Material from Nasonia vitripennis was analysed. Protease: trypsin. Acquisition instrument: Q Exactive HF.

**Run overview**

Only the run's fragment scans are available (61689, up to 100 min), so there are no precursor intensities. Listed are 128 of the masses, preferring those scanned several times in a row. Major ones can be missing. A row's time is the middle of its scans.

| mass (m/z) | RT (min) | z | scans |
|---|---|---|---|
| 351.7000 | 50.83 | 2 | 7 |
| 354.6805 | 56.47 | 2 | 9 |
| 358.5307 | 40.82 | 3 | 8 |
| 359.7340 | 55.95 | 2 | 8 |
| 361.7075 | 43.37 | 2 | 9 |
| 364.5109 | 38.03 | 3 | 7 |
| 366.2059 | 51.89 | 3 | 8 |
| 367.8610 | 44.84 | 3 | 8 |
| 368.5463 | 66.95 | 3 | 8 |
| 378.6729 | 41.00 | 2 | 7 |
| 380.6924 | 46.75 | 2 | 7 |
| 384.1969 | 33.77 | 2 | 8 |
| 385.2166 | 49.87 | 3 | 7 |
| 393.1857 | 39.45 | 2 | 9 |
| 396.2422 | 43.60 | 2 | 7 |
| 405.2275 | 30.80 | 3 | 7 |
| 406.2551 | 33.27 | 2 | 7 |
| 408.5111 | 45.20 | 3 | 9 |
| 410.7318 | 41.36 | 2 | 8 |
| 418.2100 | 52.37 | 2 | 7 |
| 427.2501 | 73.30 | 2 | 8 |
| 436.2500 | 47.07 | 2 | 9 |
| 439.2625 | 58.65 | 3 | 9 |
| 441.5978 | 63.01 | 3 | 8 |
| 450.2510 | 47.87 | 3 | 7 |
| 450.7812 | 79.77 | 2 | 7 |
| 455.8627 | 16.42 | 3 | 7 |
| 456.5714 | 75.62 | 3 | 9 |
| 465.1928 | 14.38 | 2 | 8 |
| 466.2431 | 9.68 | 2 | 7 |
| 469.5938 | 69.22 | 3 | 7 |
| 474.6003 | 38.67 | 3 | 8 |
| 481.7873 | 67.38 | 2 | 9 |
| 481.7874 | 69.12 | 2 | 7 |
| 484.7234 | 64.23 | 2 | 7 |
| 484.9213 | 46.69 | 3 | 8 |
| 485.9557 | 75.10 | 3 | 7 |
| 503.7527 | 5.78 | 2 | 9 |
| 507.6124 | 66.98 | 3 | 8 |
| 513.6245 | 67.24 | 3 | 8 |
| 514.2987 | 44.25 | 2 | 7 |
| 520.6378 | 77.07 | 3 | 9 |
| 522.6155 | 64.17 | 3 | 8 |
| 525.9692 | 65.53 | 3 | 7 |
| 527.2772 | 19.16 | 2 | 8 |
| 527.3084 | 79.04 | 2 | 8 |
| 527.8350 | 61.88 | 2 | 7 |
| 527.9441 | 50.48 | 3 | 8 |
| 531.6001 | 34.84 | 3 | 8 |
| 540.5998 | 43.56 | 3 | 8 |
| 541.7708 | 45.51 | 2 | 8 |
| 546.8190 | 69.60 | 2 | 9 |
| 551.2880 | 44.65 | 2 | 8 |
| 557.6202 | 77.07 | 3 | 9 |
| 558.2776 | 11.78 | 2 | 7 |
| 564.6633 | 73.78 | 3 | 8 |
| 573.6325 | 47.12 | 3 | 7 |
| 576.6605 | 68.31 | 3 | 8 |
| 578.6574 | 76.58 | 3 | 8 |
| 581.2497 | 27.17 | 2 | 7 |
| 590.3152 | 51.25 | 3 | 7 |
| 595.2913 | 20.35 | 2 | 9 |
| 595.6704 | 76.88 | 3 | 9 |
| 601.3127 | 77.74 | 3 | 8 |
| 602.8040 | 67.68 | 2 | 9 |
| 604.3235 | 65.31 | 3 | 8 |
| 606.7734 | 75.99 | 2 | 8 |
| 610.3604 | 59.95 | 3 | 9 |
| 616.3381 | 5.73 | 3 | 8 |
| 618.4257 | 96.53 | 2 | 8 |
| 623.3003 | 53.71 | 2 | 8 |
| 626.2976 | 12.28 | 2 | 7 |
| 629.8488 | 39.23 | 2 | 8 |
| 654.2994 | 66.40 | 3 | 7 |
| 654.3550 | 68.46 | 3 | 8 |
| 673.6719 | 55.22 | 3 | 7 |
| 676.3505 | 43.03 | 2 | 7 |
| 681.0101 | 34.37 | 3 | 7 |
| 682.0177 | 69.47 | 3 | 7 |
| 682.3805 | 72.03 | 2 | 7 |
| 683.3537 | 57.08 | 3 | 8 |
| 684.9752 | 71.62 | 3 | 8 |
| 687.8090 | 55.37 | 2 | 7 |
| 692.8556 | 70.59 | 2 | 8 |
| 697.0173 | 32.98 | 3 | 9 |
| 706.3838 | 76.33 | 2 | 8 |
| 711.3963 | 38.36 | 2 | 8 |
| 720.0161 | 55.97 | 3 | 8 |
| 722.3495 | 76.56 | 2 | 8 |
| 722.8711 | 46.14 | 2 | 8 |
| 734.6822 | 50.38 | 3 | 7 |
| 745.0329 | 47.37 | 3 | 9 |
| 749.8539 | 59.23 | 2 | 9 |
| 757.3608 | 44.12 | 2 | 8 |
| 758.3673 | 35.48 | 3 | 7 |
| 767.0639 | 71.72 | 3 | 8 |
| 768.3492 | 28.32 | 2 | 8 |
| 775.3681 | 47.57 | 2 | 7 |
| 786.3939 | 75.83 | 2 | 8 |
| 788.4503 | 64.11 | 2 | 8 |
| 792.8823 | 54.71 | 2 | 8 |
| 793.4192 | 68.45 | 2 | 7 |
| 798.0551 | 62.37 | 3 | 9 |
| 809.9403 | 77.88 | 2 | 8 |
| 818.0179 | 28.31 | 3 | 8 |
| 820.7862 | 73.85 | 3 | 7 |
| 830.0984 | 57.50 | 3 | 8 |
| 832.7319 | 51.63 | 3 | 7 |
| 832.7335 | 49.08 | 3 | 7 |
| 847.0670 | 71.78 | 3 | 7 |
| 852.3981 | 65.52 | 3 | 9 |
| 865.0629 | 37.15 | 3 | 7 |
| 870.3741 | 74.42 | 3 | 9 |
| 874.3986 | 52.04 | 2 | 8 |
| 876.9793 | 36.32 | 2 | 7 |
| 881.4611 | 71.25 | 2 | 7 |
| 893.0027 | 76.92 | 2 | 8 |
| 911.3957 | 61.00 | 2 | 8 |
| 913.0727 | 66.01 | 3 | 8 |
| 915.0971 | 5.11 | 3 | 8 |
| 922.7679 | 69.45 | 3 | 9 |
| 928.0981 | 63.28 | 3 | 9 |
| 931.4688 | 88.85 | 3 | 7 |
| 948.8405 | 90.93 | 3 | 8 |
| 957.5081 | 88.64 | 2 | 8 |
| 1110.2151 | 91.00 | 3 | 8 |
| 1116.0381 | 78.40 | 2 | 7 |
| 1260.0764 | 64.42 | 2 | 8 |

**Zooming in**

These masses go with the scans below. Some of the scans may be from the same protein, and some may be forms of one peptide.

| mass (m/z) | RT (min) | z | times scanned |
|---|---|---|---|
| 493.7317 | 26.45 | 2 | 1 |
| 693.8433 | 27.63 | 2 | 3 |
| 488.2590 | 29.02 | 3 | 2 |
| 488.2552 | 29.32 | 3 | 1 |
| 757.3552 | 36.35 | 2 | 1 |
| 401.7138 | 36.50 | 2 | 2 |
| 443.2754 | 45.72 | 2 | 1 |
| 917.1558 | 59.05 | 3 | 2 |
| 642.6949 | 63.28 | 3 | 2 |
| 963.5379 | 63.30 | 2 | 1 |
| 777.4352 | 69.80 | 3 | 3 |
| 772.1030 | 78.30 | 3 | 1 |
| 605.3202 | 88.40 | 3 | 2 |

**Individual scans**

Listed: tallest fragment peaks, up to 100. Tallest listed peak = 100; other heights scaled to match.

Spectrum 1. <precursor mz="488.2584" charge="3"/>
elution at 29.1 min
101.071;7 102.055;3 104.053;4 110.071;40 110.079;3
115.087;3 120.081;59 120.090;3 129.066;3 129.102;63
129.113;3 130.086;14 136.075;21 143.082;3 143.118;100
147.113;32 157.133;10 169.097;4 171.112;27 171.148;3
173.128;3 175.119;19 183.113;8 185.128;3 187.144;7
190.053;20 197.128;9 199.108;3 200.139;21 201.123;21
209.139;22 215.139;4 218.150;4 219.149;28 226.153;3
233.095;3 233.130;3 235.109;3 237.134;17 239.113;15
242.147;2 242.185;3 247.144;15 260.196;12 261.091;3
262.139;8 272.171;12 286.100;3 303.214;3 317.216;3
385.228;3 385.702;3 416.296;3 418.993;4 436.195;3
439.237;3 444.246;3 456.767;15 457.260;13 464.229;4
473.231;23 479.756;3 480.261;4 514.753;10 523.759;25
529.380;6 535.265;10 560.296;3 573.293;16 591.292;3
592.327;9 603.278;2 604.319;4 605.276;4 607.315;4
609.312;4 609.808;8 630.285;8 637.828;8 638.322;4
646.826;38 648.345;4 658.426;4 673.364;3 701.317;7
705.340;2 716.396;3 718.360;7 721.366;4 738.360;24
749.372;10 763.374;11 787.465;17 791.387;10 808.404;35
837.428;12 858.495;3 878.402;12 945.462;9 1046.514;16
Assignments:
- imm(E), 102.055
- imm(H), 110.071
- imm(F), 120.081
- y1-H2O, 129.102
- y1-NH3, 130.086
- a2, 143.118
- y1, 147.113
- b2, 171.112
- y4-NH3^2, 201.123
- internal-VF-CO, 219.149
- internal-TH, 239.113
- y2-H2O, 242.185
- internal-VF, 247.144
- y2, 260.196
- y3, 317.216
- y9-H2O^2, 464.229
- y9^2, 473.231
- y10-H2O^2, 514.753
- y10^2, 523.759
- y11^2, 573.293
- y6, 592.327
- y12^2, 646.826
- y7, 721.366
- y8, 808.404
- y9, 945.462
- y10, 1046.514
Candidates:
  AVFVTHSESSTGLK (confidence 0.99)
From: Alanine--glyoxylate aminotransferase (103316660, A0A7M7M6E8)
Apparently also in the isolation window: VDDIVC(+57.02)TR/2 at m/z 489.24, with y1 175.119, y3 436.195, y4 535.265, y5 648.345, y6 763.374, y7 878.402

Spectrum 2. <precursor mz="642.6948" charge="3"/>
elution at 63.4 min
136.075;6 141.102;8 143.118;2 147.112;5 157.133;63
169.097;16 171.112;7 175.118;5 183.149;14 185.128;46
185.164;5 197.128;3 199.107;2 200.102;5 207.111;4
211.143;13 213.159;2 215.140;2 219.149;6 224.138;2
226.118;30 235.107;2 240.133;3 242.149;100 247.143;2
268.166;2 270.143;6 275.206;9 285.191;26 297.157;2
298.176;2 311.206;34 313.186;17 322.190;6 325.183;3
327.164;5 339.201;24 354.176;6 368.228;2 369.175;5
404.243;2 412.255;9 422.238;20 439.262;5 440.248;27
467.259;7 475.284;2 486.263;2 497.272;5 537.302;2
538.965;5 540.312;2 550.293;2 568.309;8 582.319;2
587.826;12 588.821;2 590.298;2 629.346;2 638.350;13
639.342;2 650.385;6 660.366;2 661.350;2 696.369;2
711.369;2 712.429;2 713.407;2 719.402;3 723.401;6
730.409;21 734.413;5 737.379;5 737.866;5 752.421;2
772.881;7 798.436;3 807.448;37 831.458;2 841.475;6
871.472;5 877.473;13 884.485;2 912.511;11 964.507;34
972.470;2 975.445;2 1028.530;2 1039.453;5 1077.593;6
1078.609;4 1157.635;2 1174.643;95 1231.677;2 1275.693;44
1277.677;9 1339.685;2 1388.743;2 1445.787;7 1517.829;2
Assignments:
- internal-AP-CO, 141.102
- internal-LG-CO, 143.118
- y1, 147.112
- a2, 157.133
- internal-AP, 169.097
- internal-LG, 171.112
- internal-PI-CO, 183.149
- b2, 185.128
- internal-IT-H2O, 197.128
- internal-TP, 199.107
- internal-SF-CO, 207.111
- internal-PI, 211.143
- internal-IT, 215.140
- b3-H2O, 224.138
- internal-GAP, 226.118
- internal-SF, 235.107
- internal-APA, 240.133
- b3, 242.149
- y2, 275.206
- a4, 285.191
- internal-GAPA, 297.157
- internal-PIS, 298.176
- b4, 313.186
- y6^2, 322.190
- internal-SPAA, 327.164
- internal-LGAP, 339.201
- internal-PAAE, 369.175
- y3, 404.243
- internal-PAGIT, 440.248
- y4, 475.284
- internal-PAAEK, 497.272
- internal-PAGITP, 537.302
- y11^2, 587.826
- y12-H2O^2, 629.346
- y12^2, 638.350
- y14^2, 723.401
- y7, 730.409
- b9-H2O, 734.413
- b9, 752.421
- y16-H2O^2, 798.436
- y16^2, 807.448
- b10-H2O, 831.458
- y18^2, 871.472
- y8, 877.473
- y9, 964.507
- y10, 1077.593
- y11, 1174.643
- y12, 1275.693
- y14, 1445.787
Candidates:
  ALGAPAGITPISFSPAAEKK (confidence 0.99)
From: Alanine--glyoxylate aminotransferase (103316660, A0A7M7M6E8)

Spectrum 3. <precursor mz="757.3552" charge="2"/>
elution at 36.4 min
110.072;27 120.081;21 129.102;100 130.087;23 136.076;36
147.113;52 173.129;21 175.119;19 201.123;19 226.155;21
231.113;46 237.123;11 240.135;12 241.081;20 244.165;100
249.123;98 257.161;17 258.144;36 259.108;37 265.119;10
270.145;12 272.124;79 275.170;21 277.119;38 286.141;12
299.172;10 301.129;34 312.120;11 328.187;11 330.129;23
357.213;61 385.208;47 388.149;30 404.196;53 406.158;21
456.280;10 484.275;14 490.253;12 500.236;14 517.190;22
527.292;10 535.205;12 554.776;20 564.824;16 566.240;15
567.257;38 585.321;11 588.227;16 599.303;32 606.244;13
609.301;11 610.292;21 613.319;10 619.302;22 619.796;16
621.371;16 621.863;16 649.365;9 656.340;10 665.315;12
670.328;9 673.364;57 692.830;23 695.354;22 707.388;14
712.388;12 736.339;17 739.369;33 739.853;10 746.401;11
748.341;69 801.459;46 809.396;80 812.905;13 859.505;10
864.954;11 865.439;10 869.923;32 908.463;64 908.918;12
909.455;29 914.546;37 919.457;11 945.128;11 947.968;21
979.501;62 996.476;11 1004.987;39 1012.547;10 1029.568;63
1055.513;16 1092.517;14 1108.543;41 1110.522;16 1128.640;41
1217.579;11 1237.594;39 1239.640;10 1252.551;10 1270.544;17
Assignments:
- imm(F), 120.081
- y1-H2O, 129.102
- y1-NH3, 130.087
- imm(Y), 136.076
- y1, 147.113
- y2-H2O, 226.155
- y2, 244.165
- a2, 249.123
- b2-H2O, 259.108
- b2, 277.119
- internal-EEA-H2O, 312.120
- internal-EEA, 330.129
- b3-H2O, 388.149
- y3, 404.196
- b3, 406.158
- y8^2, 490.253
- b4-H2O, 517.190
- b4, 535.205
- y9^2, 554.776
- internal-NKYC(+57.02), 566.240
- y4, 567.257
- b5-H2O, 588.227
- b5, 606.244
- y10-H2O^2, 610.292
- y10^2, 619.302
- y11^2, 692.830
- y5, 695.354
- prec-H2O^2, 748.341
- y6, 809.396
- y7, 908.463
- y8, 979.501
- b9-H2O, 1092.517
- y9, 1108.543
- b9, 1110.522
- y10, 1237.594
- b10, 1270.544
Candidates:
  EFEEAVNKYC(+57.02)PK (confidence 0.99)
From: Alanine--glyoxylate aminotransferase (103316660, A0A7M7M6E8)
Apparently also in the isolation window: VGDIVDIKGNGAVQK/2 at m/z 756.92, with b3 272.124, y2 275.170, b4 385.208, b5 484.275, b6 599.303, y7 673.364, b7 712.388, y8 801.459, y9 914.546, y10 1029.568, y11 1128.640

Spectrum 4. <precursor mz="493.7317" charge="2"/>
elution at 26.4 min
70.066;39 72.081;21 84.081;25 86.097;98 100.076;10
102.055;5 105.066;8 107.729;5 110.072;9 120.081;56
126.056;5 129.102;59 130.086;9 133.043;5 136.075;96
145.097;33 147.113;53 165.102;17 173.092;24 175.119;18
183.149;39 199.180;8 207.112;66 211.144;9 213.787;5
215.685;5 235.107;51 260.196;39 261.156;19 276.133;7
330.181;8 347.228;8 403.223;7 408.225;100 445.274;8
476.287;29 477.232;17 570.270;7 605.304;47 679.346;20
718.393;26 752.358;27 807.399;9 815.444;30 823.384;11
Assignments:
- imm(K-NH3), 84.081
- imm(F), 120.081
- y1-H2O, 129.102
- y1-NH3, 130.086
- imm(Y), 136.075
- y1, 147.113
- a2, 207.112
- b2, 235.107
- y2, 261.156
- y4, 477.232
- y6, 752.358
- y7, 823.384
Candidates:
  YAFQTDNK (confidence 0.99)
From: Alanine--glyoxylate aminotransferase (103316660, A0A7M7M6E8)

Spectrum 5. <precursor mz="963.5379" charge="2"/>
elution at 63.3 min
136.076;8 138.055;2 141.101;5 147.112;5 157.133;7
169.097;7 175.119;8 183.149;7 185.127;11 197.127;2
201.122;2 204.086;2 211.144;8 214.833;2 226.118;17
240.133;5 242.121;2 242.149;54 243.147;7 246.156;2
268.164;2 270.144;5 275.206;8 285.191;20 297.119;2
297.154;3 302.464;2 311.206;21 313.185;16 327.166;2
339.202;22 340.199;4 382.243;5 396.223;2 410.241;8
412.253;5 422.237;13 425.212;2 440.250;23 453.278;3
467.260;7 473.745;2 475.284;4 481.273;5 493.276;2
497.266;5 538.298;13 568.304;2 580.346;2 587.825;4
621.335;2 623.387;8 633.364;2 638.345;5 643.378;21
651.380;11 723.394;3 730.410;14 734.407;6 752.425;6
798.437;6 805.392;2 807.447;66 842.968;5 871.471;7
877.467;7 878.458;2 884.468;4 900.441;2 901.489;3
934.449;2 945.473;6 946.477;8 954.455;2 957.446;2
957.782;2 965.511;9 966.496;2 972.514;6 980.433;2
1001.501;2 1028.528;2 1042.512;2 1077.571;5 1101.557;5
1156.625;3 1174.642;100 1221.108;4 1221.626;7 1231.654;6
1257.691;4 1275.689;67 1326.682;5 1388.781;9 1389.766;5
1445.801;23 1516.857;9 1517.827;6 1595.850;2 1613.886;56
The same neutral mass as scan 2, at another charge and at about the same time. Recurring here: that scan's y11, y11^2, y12, y12^2, y14, y14^2, y16^2 and y18^2.
Assignments:
- internal-AP-CO, 141.101
- y1, 147.112
- a2, 157.133
- internal-AP, 169.097
- internal-PI-CO, 183.149
- b2, 185.127
- internal-IS, 201.122
- internal-PI, 211.144
- internal-GAP, 226.118
- internal-APA, 240.133
- b3, 242.149
- y2, 275.206
- a4, 285.191
- internal-GAPA, 297.154
- b4, 313.185
- internal-SPAA, 327.166
- internal-LGAP, 339.202
- a5, 382.243
- b5, 410.241
- internal-PAGIT, 440.250
- a6, 453.278
- y4, 475.284
- b6, 481.273
- b7, 538.298
- y11^2, 587.825
- a8, 623.387
- b8-H2O, 633.364
- y12^2, 638.345
- y6, 643.378
- b8, 651.380
- y14^2, 723.394
- y7, 730.410
- b9-H2O, 734.407
- b9, 752.425
- y16-H2O^2, 798.437
- y16^2, 807.447
- y17^2, 842.968
- y18^2, 871.471
- y8, 877.467
- y11-H2O, 1156.625
- y11, 1174.642
- y12-H2O, 1257.691
- y12, 1275.689
- y13, 1388.781
- y14, 1445.801
- y15, 1516.857
- y16-H2O, 1595.850
- y16, 1613.886
Candidates:
  ALGAPAGITPISFSPAAEKK (confidence 0.99)
From: Alanine--glyoxylate aminotransferase (103316660, A0A7M7M6E8)

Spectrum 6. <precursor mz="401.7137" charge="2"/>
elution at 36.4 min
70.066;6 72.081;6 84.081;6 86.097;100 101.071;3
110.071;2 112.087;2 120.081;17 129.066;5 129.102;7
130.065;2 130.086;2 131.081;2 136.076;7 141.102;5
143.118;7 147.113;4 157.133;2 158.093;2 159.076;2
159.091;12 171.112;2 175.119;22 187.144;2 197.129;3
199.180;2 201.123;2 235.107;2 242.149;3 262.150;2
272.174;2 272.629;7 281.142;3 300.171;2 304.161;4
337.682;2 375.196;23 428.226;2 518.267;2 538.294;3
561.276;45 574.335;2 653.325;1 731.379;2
Assignments:
- imm(L/I), 86.097
- a2, 101.071
- imm(R-NH3), 112.087
- b2, 129.066
- internal-GI-CO, 143.118
- y1-NH3, 158.093
- imm(W), 159.091
- internal-GI, 171.112
- y1, 175.119
- b3, 242.149
- internal-IW-CO, 272.174
- y4-NH3^2, 272.629
- y4^2, 281.142
- internal-IW, 300.171
- y2, 304.161
- y5^2, 337.682
- y3, 375.196
- b4, 428.226
- y4, 561.276
- y6, 731.379
Candidates:
  AGIWAER (confidence 0.99)
From: Alanine--glyoxylate aminotransferase (103316660, A0A7M7M6E8)

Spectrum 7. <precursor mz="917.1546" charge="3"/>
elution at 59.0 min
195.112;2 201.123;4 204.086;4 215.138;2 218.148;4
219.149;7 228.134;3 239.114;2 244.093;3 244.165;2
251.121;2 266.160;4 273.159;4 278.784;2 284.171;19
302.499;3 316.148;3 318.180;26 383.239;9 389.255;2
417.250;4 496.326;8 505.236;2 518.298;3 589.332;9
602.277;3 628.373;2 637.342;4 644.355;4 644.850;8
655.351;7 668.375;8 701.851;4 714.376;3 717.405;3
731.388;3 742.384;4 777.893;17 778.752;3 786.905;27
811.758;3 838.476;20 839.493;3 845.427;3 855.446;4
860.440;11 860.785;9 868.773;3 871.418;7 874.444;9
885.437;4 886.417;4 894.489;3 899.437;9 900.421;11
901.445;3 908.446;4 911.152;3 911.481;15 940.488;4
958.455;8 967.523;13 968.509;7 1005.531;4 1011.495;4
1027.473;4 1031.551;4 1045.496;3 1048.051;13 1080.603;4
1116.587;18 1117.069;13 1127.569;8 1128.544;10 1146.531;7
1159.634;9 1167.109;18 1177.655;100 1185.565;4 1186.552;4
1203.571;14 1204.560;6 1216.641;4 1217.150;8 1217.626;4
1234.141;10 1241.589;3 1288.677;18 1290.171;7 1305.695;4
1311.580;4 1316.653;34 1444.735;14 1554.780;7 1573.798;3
Relative to scan 1, the neutral mass is about 1286.69 Da heavier. Shifted by that mass, divided by the ion's charge: that scan's y9^2 to 1116.587 (y21^2 here), y10^2 to 1167.109 (y22^2 here), y11^2 to 1216.641 (y23^2 here), y12^2 to 1290.171 (y24^2 here).
Assignments:
- internal-VT, 201.123
- internal-GLG, 228.134
- internal-TH, 239.114
- y2-H2O, 266.160
- y2, 284.171
- b3, 318.180
- y3, 383.239
- a4, 389.255
- b4, 417.250
- y4, 496.326
- b5, 518.298
- y11^2, 589.332
- b12^2, 602.277
- b6-H2O, 637.342
- y12-H2O^2, 644.355
- y12-NH3^2, 644.850
- b6, 655.351
- y6, 668.375
- y13^2, 717.405
- b7, 742.384
- b15-H2O^2, 777.893
- b15^2, 786.905
- y8, 838.476
- b8, 871.418
- prec-H2O^3, 911.152
- prec-NH3^3, 911.481
- b9, 958.455
- y9, 967.523
- b10-H2O, 1027.473
- b10, 1045.496
- y20^2, 1048.051
- y10, 1080.603
- y21^2, 1116.587
- b22^2, 1127.569
- b11-H2O, 1128.544
- b11, 1146.531
- y11-H2O, 1159.634
- y22^2, 1167.109
- y11, 1177.655
- b12-H2O, 1185.565
- b12, 1203.571
- y23^2, 1216.641
- y23^2 13C, 1217.150
- y12-NH3, 1288.677
- y24^2, 1290.171
- y12, 1305.695
- b13, 1316.653
- b14, 1444.735
- b15-H2O, 1554.780
Candidates:
  AVFVTHSESSTGLKQPLEGLGDIVHK (confidence 0.99)
From: Alanine--glyoxylate aminotransferase (103316660, A0A7M7M6E8)

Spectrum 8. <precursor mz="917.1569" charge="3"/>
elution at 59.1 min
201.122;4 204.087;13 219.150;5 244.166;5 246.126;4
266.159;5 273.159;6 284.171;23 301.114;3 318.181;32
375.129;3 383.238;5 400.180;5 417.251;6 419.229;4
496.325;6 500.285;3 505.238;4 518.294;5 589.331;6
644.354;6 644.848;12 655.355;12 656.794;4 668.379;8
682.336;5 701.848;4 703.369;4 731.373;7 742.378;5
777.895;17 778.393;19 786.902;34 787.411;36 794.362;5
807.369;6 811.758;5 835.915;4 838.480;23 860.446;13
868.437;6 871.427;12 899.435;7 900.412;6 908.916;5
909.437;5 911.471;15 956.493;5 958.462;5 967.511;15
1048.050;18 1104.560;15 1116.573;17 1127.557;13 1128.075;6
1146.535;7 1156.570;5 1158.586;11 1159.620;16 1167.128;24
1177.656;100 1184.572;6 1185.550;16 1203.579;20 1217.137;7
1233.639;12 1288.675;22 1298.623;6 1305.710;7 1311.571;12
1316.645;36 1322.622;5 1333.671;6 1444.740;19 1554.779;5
The same precursor as scan 7 and at about the same time. The peaks in common include scan 7's y6, y8, y9, y11, y11^2, y12, y20^2 and y21^2.
Assignments:
- internal-VT, 201.122
- y2-H2O, 266.159
- y2, 284.171
- b3, 318.181
- y3, 383.238
- b4, 417.251
- y4, 496.325
- b5-H2O, 500.285
- b5, 518.294
- y11^2, 589.331
- y12-H2O^2, 644.354
- y12-NH3^2, 644.848
- b6, 655.355
- y6, 668.379
- b7, 742.378
- b15-H2O^2, 777.895
- b15-NH3^2, 778.393
- b15^2, 786.902
- b15^2 13C, 787.411
- y8, 838.480
- y24^3, 860.446
- b8, 871.427
- prec-NH3^3, 911.471
- b18^2, 956.493
- b9, 958.462
- y9, 967.511
- y20^2, 1048.050
- y21^2, 1116.573
- b22^2, 1127.557
- b11, 1146.535
- y22-NH3^2, 1158.586
- y11, 1177.656
- b12-H2O, 1185.550
- b12, 1203.579
- b24^2, 1233.639
- y12-NH3, 1288.675
- b13-H2O, 1298.623
- y12, 1305.710
- b13, 1316.645
- b14, 1444.740
- b15-H2O, 1554.779
Candidates:
  AVFVTHSESSTGLKQPLEGLGDIVHK (confidence 0.99)
From: Alanine--glyoxylate aminotransferase (103316660, A0A7M7M6E8)

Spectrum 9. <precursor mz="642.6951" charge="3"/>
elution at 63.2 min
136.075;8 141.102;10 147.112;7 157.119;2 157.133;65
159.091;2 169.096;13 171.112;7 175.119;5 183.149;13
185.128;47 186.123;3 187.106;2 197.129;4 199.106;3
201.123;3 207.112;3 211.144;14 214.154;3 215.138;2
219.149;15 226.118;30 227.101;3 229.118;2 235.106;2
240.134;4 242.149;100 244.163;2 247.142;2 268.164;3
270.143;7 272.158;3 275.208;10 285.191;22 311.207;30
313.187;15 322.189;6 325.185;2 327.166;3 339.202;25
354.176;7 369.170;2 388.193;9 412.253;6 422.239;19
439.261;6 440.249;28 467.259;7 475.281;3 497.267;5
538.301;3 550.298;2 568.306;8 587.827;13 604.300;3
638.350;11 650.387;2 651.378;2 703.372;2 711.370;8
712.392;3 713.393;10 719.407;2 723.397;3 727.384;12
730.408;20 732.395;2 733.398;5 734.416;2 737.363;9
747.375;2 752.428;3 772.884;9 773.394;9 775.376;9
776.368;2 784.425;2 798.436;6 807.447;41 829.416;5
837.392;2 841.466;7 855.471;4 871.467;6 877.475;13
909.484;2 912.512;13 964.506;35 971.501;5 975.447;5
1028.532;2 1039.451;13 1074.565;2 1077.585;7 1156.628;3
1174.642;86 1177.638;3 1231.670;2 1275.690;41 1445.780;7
Same precursor as scan 2 and at about the same time. Shared peaks include scan 2's y11, y11^2, y12, y12^2, y14, y14^2, y16^2 and y18^2.
Assignments:
- internal-AP-CO, 141.102
- y1, 147.112
- a2, 157.133
- internal-AP, 169.096
- internal-LG, 171.112
- internal-PI-CO, 183.149
- b2, 185.128
- internal-IT-H2O, 197.129
- internal-TP, 199.106
- internal-IS, 201.123
- internal-SF-CO, 207.112
- internal-PI, 211.144
- a3, 214.154
- internal-IT, 215.138
- internal-GAP, 226.118
- internal-SF, 235.106
- internal-APA, 240.134
- b3, 242.149
- internal-GIT, 272.158
- y2, 275.208
- a4, 285.191
- b4, 313.187
- y6^2, 322.189
- internal-SPAA, 327.166
- internal-LGAP, 339.202
- internal-PAGIT, 440.249
- y4, 475.281
- internal-PAAEK, 497.267
- b7, 538.301
- y11^2, 587.827
- y12^2, 638.350
- b8, 651.378
- y7-H2O, 712.392
- y7-NH3, 713.393
- y14^2, 723.397
- y7, 730.408
- b9-H2O, 734.416
- b9, 752.428
- y16-H2O^2, 798.436
- y16^2, 807.447
- y18^2, 871.467
- y8, 877.475
- y9, 964.506
- y10, 1077.585
- y11-H2O, 1156.628
- y11, 1174.642
- y12, 1275.690
- y14, 1445.780
Candidates:
  ALGAPAGITPISFSPAAEKK (confidence 0.99)
From: Alanine--glyoxylate aminotransferase (103316660, A0A7M7M6E8)

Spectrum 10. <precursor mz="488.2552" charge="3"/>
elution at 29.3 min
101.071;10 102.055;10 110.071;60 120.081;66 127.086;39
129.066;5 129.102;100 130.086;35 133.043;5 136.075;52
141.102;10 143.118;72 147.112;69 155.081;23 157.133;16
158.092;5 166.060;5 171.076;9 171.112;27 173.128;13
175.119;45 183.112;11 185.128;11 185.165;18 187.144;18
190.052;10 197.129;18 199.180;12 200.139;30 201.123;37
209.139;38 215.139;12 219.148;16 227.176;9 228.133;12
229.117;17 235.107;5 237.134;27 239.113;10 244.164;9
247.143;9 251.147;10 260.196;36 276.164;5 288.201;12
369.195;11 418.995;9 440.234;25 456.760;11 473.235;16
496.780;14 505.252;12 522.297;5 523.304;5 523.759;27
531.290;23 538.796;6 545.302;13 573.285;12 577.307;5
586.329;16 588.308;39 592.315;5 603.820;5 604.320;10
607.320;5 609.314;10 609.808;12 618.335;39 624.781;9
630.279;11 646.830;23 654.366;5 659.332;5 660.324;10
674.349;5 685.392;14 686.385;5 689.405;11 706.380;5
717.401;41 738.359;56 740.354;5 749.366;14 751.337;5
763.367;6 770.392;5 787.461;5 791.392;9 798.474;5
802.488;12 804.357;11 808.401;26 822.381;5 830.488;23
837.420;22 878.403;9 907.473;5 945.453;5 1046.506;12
The same precursor as scan 1 and at about the same time. Recurring here: that scan's y2, y8, y9, y9^2, y10, y10^2, y11^2 and y12^2.
Assignments:
- imm(E), 102.055
- imm(H), 110.071
- imm(F), 120.081
- y1-H2O, 129.102
- y1-NH3, 130.086
- a2, 143.118
- y1, 147.112
- b2, 171.112
- y4-NH3^2, 201.123
- y2, 260.196
- y9^2, 473.235
- y10^2, 523.759
- y11^2, 573.285
- y12^2, 646.830
- y8, 808.401
- y9, 945.453
- y10, 1046.506
Candidates:
  AVFVTHSESSTGLK (confidence 0.99)
From: Alanine--glyoxylate aminotransferase (103316660, A0A7M7M6E8)

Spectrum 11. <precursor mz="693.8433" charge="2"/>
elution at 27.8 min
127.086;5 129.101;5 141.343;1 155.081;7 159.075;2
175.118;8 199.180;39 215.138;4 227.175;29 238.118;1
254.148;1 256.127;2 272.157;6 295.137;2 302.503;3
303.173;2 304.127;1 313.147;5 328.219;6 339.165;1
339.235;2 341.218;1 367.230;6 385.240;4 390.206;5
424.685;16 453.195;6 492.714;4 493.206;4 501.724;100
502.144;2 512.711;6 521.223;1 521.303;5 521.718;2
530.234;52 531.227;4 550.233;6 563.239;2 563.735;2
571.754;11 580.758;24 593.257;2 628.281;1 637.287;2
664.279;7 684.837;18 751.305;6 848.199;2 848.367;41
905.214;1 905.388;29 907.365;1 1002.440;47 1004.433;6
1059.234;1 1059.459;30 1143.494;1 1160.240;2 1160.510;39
Assignments:
- internal-GP-CO, 127.086
- internal-GP, 155.081
- internal-TG, 159.075
- y1, 175.118
- a2, 199.180
- internal-LT, 215.138
- b2, 227.175
- internal-TGP-H2O, 238.118
- internal-LTG-H2O, 254.148
- internal-TGP, 256.127
- internal-LTG, 272.157
- y2, 303.173
- internal-TGPG, 313.147
- b3, 328.219
- internal-PGPS, 339.165
- b4-H2O, 367.230
- b4, 385.240
- y3, 390.206
- y7^2, 424.685
- y8^2, 453.195
- y9-H2O^2, 492.714
- y9-NH3^2, 493.206
- y9^2, 501.724
- y10-H2O^2, 521.223
- b6-H2O, 521.303
- y10-NH3^2, 521.718
- y10^2, 530.234
- y4, 550.233
- y11-H2O^2, 571.754
- y11^2, 580.758
- y5, 664.279
- prec-H2O^2, 684.837
- y6, 751.305
- y7, 848.367
- y8, 905.388
- y9, 1002.440
- y10, 1059.459
- y11-NH3, 1143.494
- y11, 1160.510
Candidates:
  LLTGPGPSNC(+57.02)SQR (confidence 0.90)
  ILTGPGPSNC(+57.02)SQR (confidence 0.10)
The sequence fits with Ile and with Leu.
From: Alanine--glyoxylate aminotransferase (103316660, A0A7M7M6E8)

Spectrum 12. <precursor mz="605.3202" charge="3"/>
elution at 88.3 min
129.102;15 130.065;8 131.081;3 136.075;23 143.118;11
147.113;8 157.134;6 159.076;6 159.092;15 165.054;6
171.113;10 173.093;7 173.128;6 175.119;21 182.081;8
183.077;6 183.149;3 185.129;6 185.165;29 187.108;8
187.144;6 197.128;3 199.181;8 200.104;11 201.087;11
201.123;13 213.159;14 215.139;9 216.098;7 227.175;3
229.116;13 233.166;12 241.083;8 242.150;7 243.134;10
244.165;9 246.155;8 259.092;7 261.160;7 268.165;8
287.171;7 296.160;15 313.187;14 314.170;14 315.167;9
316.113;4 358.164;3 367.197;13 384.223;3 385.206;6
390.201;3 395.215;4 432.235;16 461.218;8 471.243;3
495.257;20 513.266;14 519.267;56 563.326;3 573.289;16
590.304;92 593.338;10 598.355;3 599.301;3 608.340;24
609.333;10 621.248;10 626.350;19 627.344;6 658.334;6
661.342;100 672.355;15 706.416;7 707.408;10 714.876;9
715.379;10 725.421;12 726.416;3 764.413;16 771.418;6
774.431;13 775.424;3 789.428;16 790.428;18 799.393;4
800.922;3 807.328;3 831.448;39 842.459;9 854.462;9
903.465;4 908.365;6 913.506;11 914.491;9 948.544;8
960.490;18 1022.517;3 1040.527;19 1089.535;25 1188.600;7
Assignments:
- internal-GL-CO, 143.118
- internal-AL-CO, 157.134
- imm(W), 159.092
- internal-GL, 171.113
- a2, 173.093
- y1, 175.119
- b2-H2O, 183.077
- internal-AL, 185.129
- internal-IV-CO, 185.165
- internal-AQ, 200.104
- b2, 201.087
- internal-IV, 213.159
- internal-EE-H2O, 241.083
- internal-QI, 242.150
- y2, 246.155
- internal-EE, 259.092
- b3-H2O, 296.160
- internal-LAQ, 313.187
- b3, 314.170
- internal-EEG, 316.113
- internal-VEE, 358.164
- b4-H2O, 367.197
- internal-ALAQ, 384.223
- b4, 385.206
- y3, 432.235
- internal-IVEE, 471.243
- b5-H2O, 495.257
- b5, 513.266
- y4, 519.267
- y5, 590.304
- a6, 598.355
- b6-H2O, 608.340
- b6, 626.350
- y6, 661.342
- b7-H2O, 707.408
- y13^2, 715.379
- b7, 725.421
- y7, 774.431
- y8, 831.448
- b8, 854.462
- y9, 960.490
- b10-H2O, 1022.517
- b10, 1040.527
- y10, 1089.535
- y11, 1188.600
Candidates:
  EALAQIVEEGLAASWAR (confidence 0.99)
From: Alanine--glyoxylate aminotransferase (103316660, A0A7M7M6E8)
Apparently also in the isolation window: SAGVVAGQEVAAVVAEEPK/3 at m/z 604.32, with y1 147.113, b2 159.076, b3 216.098, y2 244.165, b4 315.167, y5 573.289, y6 672.355, b9 799.393, y8 842.459

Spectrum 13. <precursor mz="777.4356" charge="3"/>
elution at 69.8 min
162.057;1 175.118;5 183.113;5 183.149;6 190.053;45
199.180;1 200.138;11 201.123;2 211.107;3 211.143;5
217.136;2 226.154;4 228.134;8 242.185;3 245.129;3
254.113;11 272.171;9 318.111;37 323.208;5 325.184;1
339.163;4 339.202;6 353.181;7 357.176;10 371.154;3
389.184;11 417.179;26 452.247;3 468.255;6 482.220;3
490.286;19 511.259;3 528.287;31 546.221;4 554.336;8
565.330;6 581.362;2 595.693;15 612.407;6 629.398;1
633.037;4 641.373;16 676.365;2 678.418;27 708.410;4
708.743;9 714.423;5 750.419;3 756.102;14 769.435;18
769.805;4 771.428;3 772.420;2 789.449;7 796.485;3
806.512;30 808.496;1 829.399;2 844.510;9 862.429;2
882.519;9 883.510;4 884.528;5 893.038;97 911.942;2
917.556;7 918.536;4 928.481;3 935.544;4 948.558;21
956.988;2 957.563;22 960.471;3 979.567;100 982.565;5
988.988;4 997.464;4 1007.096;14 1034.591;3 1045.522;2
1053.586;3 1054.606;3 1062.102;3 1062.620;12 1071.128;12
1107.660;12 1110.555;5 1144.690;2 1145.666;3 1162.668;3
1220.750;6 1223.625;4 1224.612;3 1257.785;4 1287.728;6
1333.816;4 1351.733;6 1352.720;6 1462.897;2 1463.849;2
Assignments:
- a1, 162.057
- y1, 175.118
- internal-PL-CO, 183.149
- b1, 190.053
- internal-QV-CO, 200.138
- internal-PL, 211.143
- internal-PK, 226.154
- internal-QV, 228.134
- internal-LK, 242.185
- b2-CH4SO, 254.113
- b2, 318.111
- internal-PPK, 323.208
- internal-QVE-H2O, 339.163
- internal-PLQ, 339.202
- b3-CH4SO, 353.181
- internal-QVE, 357.176
- a3, 389.184
- b3, 417.179
- internal-EPPK, 452.247
- b4-CH4SO, 482.220
- y8^2, 490.286
- y4-NH3, 511.259
- y4, 528.287
- b4, 546.221
- y9^2, 554.336
- internal-PPKEL, 565.330
- internal-PKELL, 581.362
- y5, 641.373
- b11^2, 676.365
- internal-PPKELL, 678.418
- y18^3, 714.423
- prec-CH4SO^3, 756.102
- y6, 769.435
- prec-H2O^3, 771.428
- b13-H2O^2, 772.420
- y14^2, 844.510
- y7, 882.519
- y15-NH3^2, 884.528
- y15^2, 893.038
- y16-H2O^2, 948.558
- y16^2, 957.563
- y8, 979.567
- b8, 997.464
- y17^2, 1007.096
- y18-H2O^2, 1062.102
- y18-NH3^2, 1062.620
- y18^2, 1071.128
- y9, 1107.660
- b9, 1110.555
- y10, 1220.750
- b10, 1223.625
- b11-CH4SO, 1287.728
- y11, 1333.816
- b11, 1351.733
Candidates:
  (+42.01)-M(+15.99)QVEPPKELLKPLQLPQQR (confidence 0.99)
From: Alanine--glyoxylate aminotransferase (103316660, A0A7M7M6E8)

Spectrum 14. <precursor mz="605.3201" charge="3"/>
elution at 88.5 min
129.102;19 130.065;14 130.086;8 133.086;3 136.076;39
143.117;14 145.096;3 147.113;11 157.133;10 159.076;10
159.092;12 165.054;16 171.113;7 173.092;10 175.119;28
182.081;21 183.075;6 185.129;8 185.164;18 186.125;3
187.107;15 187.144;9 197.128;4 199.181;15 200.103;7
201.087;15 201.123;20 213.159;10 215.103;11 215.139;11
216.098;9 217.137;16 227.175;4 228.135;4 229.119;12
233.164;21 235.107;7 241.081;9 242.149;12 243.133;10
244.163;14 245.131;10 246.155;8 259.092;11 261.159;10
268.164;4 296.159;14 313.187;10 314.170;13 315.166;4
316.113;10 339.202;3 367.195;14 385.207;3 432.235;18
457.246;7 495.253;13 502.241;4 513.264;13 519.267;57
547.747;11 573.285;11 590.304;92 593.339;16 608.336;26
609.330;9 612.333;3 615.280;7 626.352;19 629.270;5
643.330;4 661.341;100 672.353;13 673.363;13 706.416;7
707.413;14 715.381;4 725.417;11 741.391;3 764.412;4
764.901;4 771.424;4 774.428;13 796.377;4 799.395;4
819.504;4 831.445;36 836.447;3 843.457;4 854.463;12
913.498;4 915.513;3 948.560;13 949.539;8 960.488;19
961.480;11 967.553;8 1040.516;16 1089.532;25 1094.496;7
Same precursor as scan 12 and at about the same time. Shared peaks include scan 12's y4, y5, y6, y7, y8, y9, y10 and y13^2.
Assignments:
- internal-GL-CO, 143.117
- internal-AL-CO, 157.133
- imm(W), 159.092
- internal-GL, 171.113
- a2, 173.092
- y1, 175.119
- b2-H2O, 183.075
- internal-AL, 185.129
- internal-IV-CO, 185.164
- internal-AQ, 200.103
- b2, 201.087
- internal-VE-CO, 201.123
- internal-IV, 213.159
- internal-VE, 229.119
- internal-EE-H2O, 241.081
- internal-QI, 242.149
- y2, 246.155
- internal-EE, 259.092
- b3-H2O, 296.159
- internal-LAQ, 313.187
- b3, 314.170
- internal-EEG, 316.113
- b4-H2O, 367.195
- b4, 385.207
- y3, 432.235
- b5-H2O, 495.253
- y4-NH3, 502.241
- b5, 513.264
- y4, 519.267
- y5, 590.304
- b6-H2O, 608.336
- b6, 626.352
- y6-H2O, 643.330
- y6, 661.341
- b7-H2O, 707.413
- y13^2, 715.381
- b7, 725.417
- y7, 774.428
- y8, 831.445
- b8-H2O, 836.447
- b8, 854.463
- y9, 960.488
- b10, 1040.516
- y10, 1089.532
Candidates:
  EALAQIVEEGLAASWAR (confidence 0.99)
From: Alanine--glyoxylate aminotransferase (103316660, A0A7M7M6E8)
Apparently also in the isolation window: SAGVVAGQEVAAVVAEEPK/3 at m/z 604.32, with y1 147.113, b2 159.076, b3 216.098, y2 244.163, b4 315.166, y5 573.285, y6 672.353, y7 771.424, b9 799.395, y9 913.498

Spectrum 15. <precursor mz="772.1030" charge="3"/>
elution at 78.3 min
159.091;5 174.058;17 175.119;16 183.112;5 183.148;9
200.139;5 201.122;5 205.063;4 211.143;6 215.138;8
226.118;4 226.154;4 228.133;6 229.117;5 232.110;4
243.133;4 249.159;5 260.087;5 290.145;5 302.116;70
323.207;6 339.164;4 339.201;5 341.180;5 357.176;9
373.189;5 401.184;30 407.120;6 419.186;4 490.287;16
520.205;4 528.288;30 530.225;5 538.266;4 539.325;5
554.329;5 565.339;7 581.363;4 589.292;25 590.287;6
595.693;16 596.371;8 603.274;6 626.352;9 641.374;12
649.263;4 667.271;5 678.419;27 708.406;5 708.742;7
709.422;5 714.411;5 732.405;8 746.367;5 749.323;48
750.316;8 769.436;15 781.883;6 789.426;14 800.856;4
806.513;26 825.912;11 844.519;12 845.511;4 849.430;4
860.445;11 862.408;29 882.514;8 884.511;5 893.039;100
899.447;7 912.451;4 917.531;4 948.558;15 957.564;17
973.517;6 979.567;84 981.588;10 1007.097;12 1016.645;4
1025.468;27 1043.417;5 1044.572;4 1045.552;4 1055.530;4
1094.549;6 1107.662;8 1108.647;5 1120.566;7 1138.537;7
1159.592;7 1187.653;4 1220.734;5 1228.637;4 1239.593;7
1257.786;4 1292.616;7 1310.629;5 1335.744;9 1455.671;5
Against scan 13, the neutral mass is about 16.00 Da lighter. Shared peaks include scan 13's y8^2, y9, y9^2, y10, y14^2, y15^2, y16^2 and y17^2. Moved by the same mass: that scan's b1 to 174.058, b2 to 302.116, b3 to 401.184, b4 to 530.225, b9 to 1094.549.
Assignments:
- b1, 174.058
- y1, 175.119
- internal-PL-CO, 183.148
- internal-QV-CO, 200.139
- internal-VE-CO, 201.122
- internal-PL, 211.143
- internal-EL-CO, 215.138
- internal-PQ, 226.118
- internal-PK, 226.154
- internal-QV, 228.133
- internal-VE, 229.117
- internal-EL, 243.133
- b2, 302.116
- internal-PPK, 323.207
- internal-QVE-H2O, 339.164
- internal-PLQ, 339.201
- internal-QVE, 357.176
- a3, 373.189
- b3, 401.184
- y8^2, 490.287
- y4, 528.288
- b4, 530.225
- y9^2, 554.329
- internal-PKELL, 581.363
- y5, 641.374
- internal-PPKELL, 678.419
- y6, 769.436
- y14^2, 844.519
- y7, 882.514
- y15^2, 893.039
- y16-H2O^2, 948.558
- y16^2, 957.564
- y8, 979.567
- y17^2, 1007.097
- b9, 1094.549
- y9, 1107.662
- y10, 1220.734
- b11, 1335.744
Candidates:
  (+42.01)-MQVEPPKELLKPLQLPQQR (confidence 0.99)
From: Alanine--glyoxylate aminotransferase (103316660, A0A7M7M6E8)
Apparently also in the isolation window: SDGM(+15.99)LFPDKATLYIC(+57.02)GIEDR/3 at m/z 773.03, with b3 260.087, y2 290.145, b4 407.120, y3 419.186, b5 520.205, y5 589.292, b6 667.271, y6 749.323, y7 862.408, y8 1025.468, y10 1239.593, b12 1292.616, b13 1455.671

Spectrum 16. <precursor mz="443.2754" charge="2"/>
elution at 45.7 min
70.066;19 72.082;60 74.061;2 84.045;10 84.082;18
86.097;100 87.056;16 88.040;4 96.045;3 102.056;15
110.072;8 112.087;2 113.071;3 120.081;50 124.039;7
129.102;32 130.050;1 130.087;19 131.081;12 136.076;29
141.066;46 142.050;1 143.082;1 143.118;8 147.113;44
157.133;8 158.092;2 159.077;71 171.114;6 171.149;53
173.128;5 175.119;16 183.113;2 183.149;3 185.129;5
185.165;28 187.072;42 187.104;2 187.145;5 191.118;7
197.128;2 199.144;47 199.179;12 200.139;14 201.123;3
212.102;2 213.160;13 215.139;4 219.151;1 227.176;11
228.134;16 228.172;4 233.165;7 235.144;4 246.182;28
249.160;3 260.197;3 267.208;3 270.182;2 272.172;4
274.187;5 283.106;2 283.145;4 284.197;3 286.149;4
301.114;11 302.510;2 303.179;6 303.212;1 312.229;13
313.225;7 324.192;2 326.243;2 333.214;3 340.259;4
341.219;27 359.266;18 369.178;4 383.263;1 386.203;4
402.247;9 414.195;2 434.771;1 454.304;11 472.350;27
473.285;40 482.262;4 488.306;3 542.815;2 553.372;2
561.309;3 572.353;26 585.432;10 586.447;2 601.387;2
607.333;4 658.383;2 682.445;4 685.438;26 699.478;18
Assignments:
- imm(V), 72.082
- imm(E-H2O), 84.045
- imm(K-NH3), 84.082
- imm(L/I), 86.097
- imm(N), 87.056
- imm(E), 102.056
- y1-H2O, 129.102
- y1-NH3, 130.087
- y1, 147.113
- a2, 159.077
- b2, 187.072
- y2-H2O, 228.172
- y2, 246.182
- b3-H2O, 283.106
- b3, 301.114
- internal-LIV, 326.243
- internal-ILI, 340.259
- internal-NIL, 341.219
- y3, 359.266
- a4, 386.203
- b4, 414.195
- internal-NILI, 454.304
- y4, 472.350
- y5, 585.432
- y6-NH3, 682.445
- y6, 699.478
Candidates:
  GENILIVK (confidence 0.99)
From: Alanine--glyoxylate aminotransferase (103316660, A0A7M7M6E8)
Apparently also in the isolation window: VVLVAVAGR/2 at m/z 442.29, with y1 175.119, b2 199.144, y3 303.179, b3 312.229, y4 402.247, y5 473.285, y6 572.353, y7 685.438

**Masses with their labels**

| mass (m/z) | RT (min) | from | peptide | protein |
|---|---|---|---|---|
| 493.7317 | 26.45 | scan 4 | YAFQTDNK | Alanine--glyoxylate aminotransferase (A0A7M7M6E8) |
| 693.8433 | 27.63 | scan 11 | LLTGPGPSNC(+57.02)SQR | Alanine--glyoxylate aminotransferase (A0A7M7M6E8) |
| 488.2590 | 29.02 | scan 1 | AVFVTHSESSTGLK | Alanine--glyoxylate aminotransferase (A0A7M7M6E8) |
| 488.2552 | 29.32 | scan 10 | AVFVTHSESSTGLK | Alanine--glyoxylate aminotransferase (A0A7M7M6E8) |
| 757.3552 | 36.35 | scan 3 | EFEEAVNKYC(+57.02)PK | Alanine--glyoxylate aminotransferase (A0A7M7M6E8) |
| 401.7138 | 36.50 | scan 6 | AGIWAER | Alanine--glyoxylate aminotransferase (A0A7M7M6E8) |
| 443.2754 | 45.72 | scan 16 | GENILIVK | Alanine--glyoxylate aminotransferase (A0A7M7M6E8) |
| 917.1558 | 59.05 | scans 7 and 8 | AVFVTHSESSTGLKQPLEGLGDIVHK | Alanine--glyoxylate aminotransferase (A0A7M7M6E8) |
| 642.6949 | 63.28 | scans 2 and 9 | ALGAPAGITPISFSPAAEKK | Alanine--glyoxylate aminotransferase (A0A7M7M6E8) |
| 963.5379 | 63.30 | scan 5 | ALGAPAGITPISFSPAAEKK | Alanine--glyoxylate aminotransferase (A0A7M7M6E8) |
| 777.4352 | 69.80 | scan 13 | (+42.01)-M(+15.99)QVEPPKELLKPLQLPQQR | Alanine--glyoxylate aminotransferase (A0A7M7M6E8) |
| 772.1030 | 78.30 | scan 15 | (+42.01)-MQVEPPKELLKPLQLPQQR | Alanine--glyoxylate aminotransferase (A0A7M7M6E8) |
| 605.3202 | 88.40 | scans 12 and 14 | EALAQIVEEGLAASWAR | Alanine--glyoxylate aminotransferase (A0A7M7M6E8) |

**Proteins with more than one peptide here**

- Scans 1, 2, 3, 4, 5, 6, 7, 8, 9, 10, 11, 12, 13, 14, 15 and 16: 10 peptides of Alanine--glyoxylate aminotransferase (103316660, A0A7M7M6E8). These scans cover residues 1-32, 62-69, 93-107, 134-171, 206-225 and 275-291 of its 400 residues.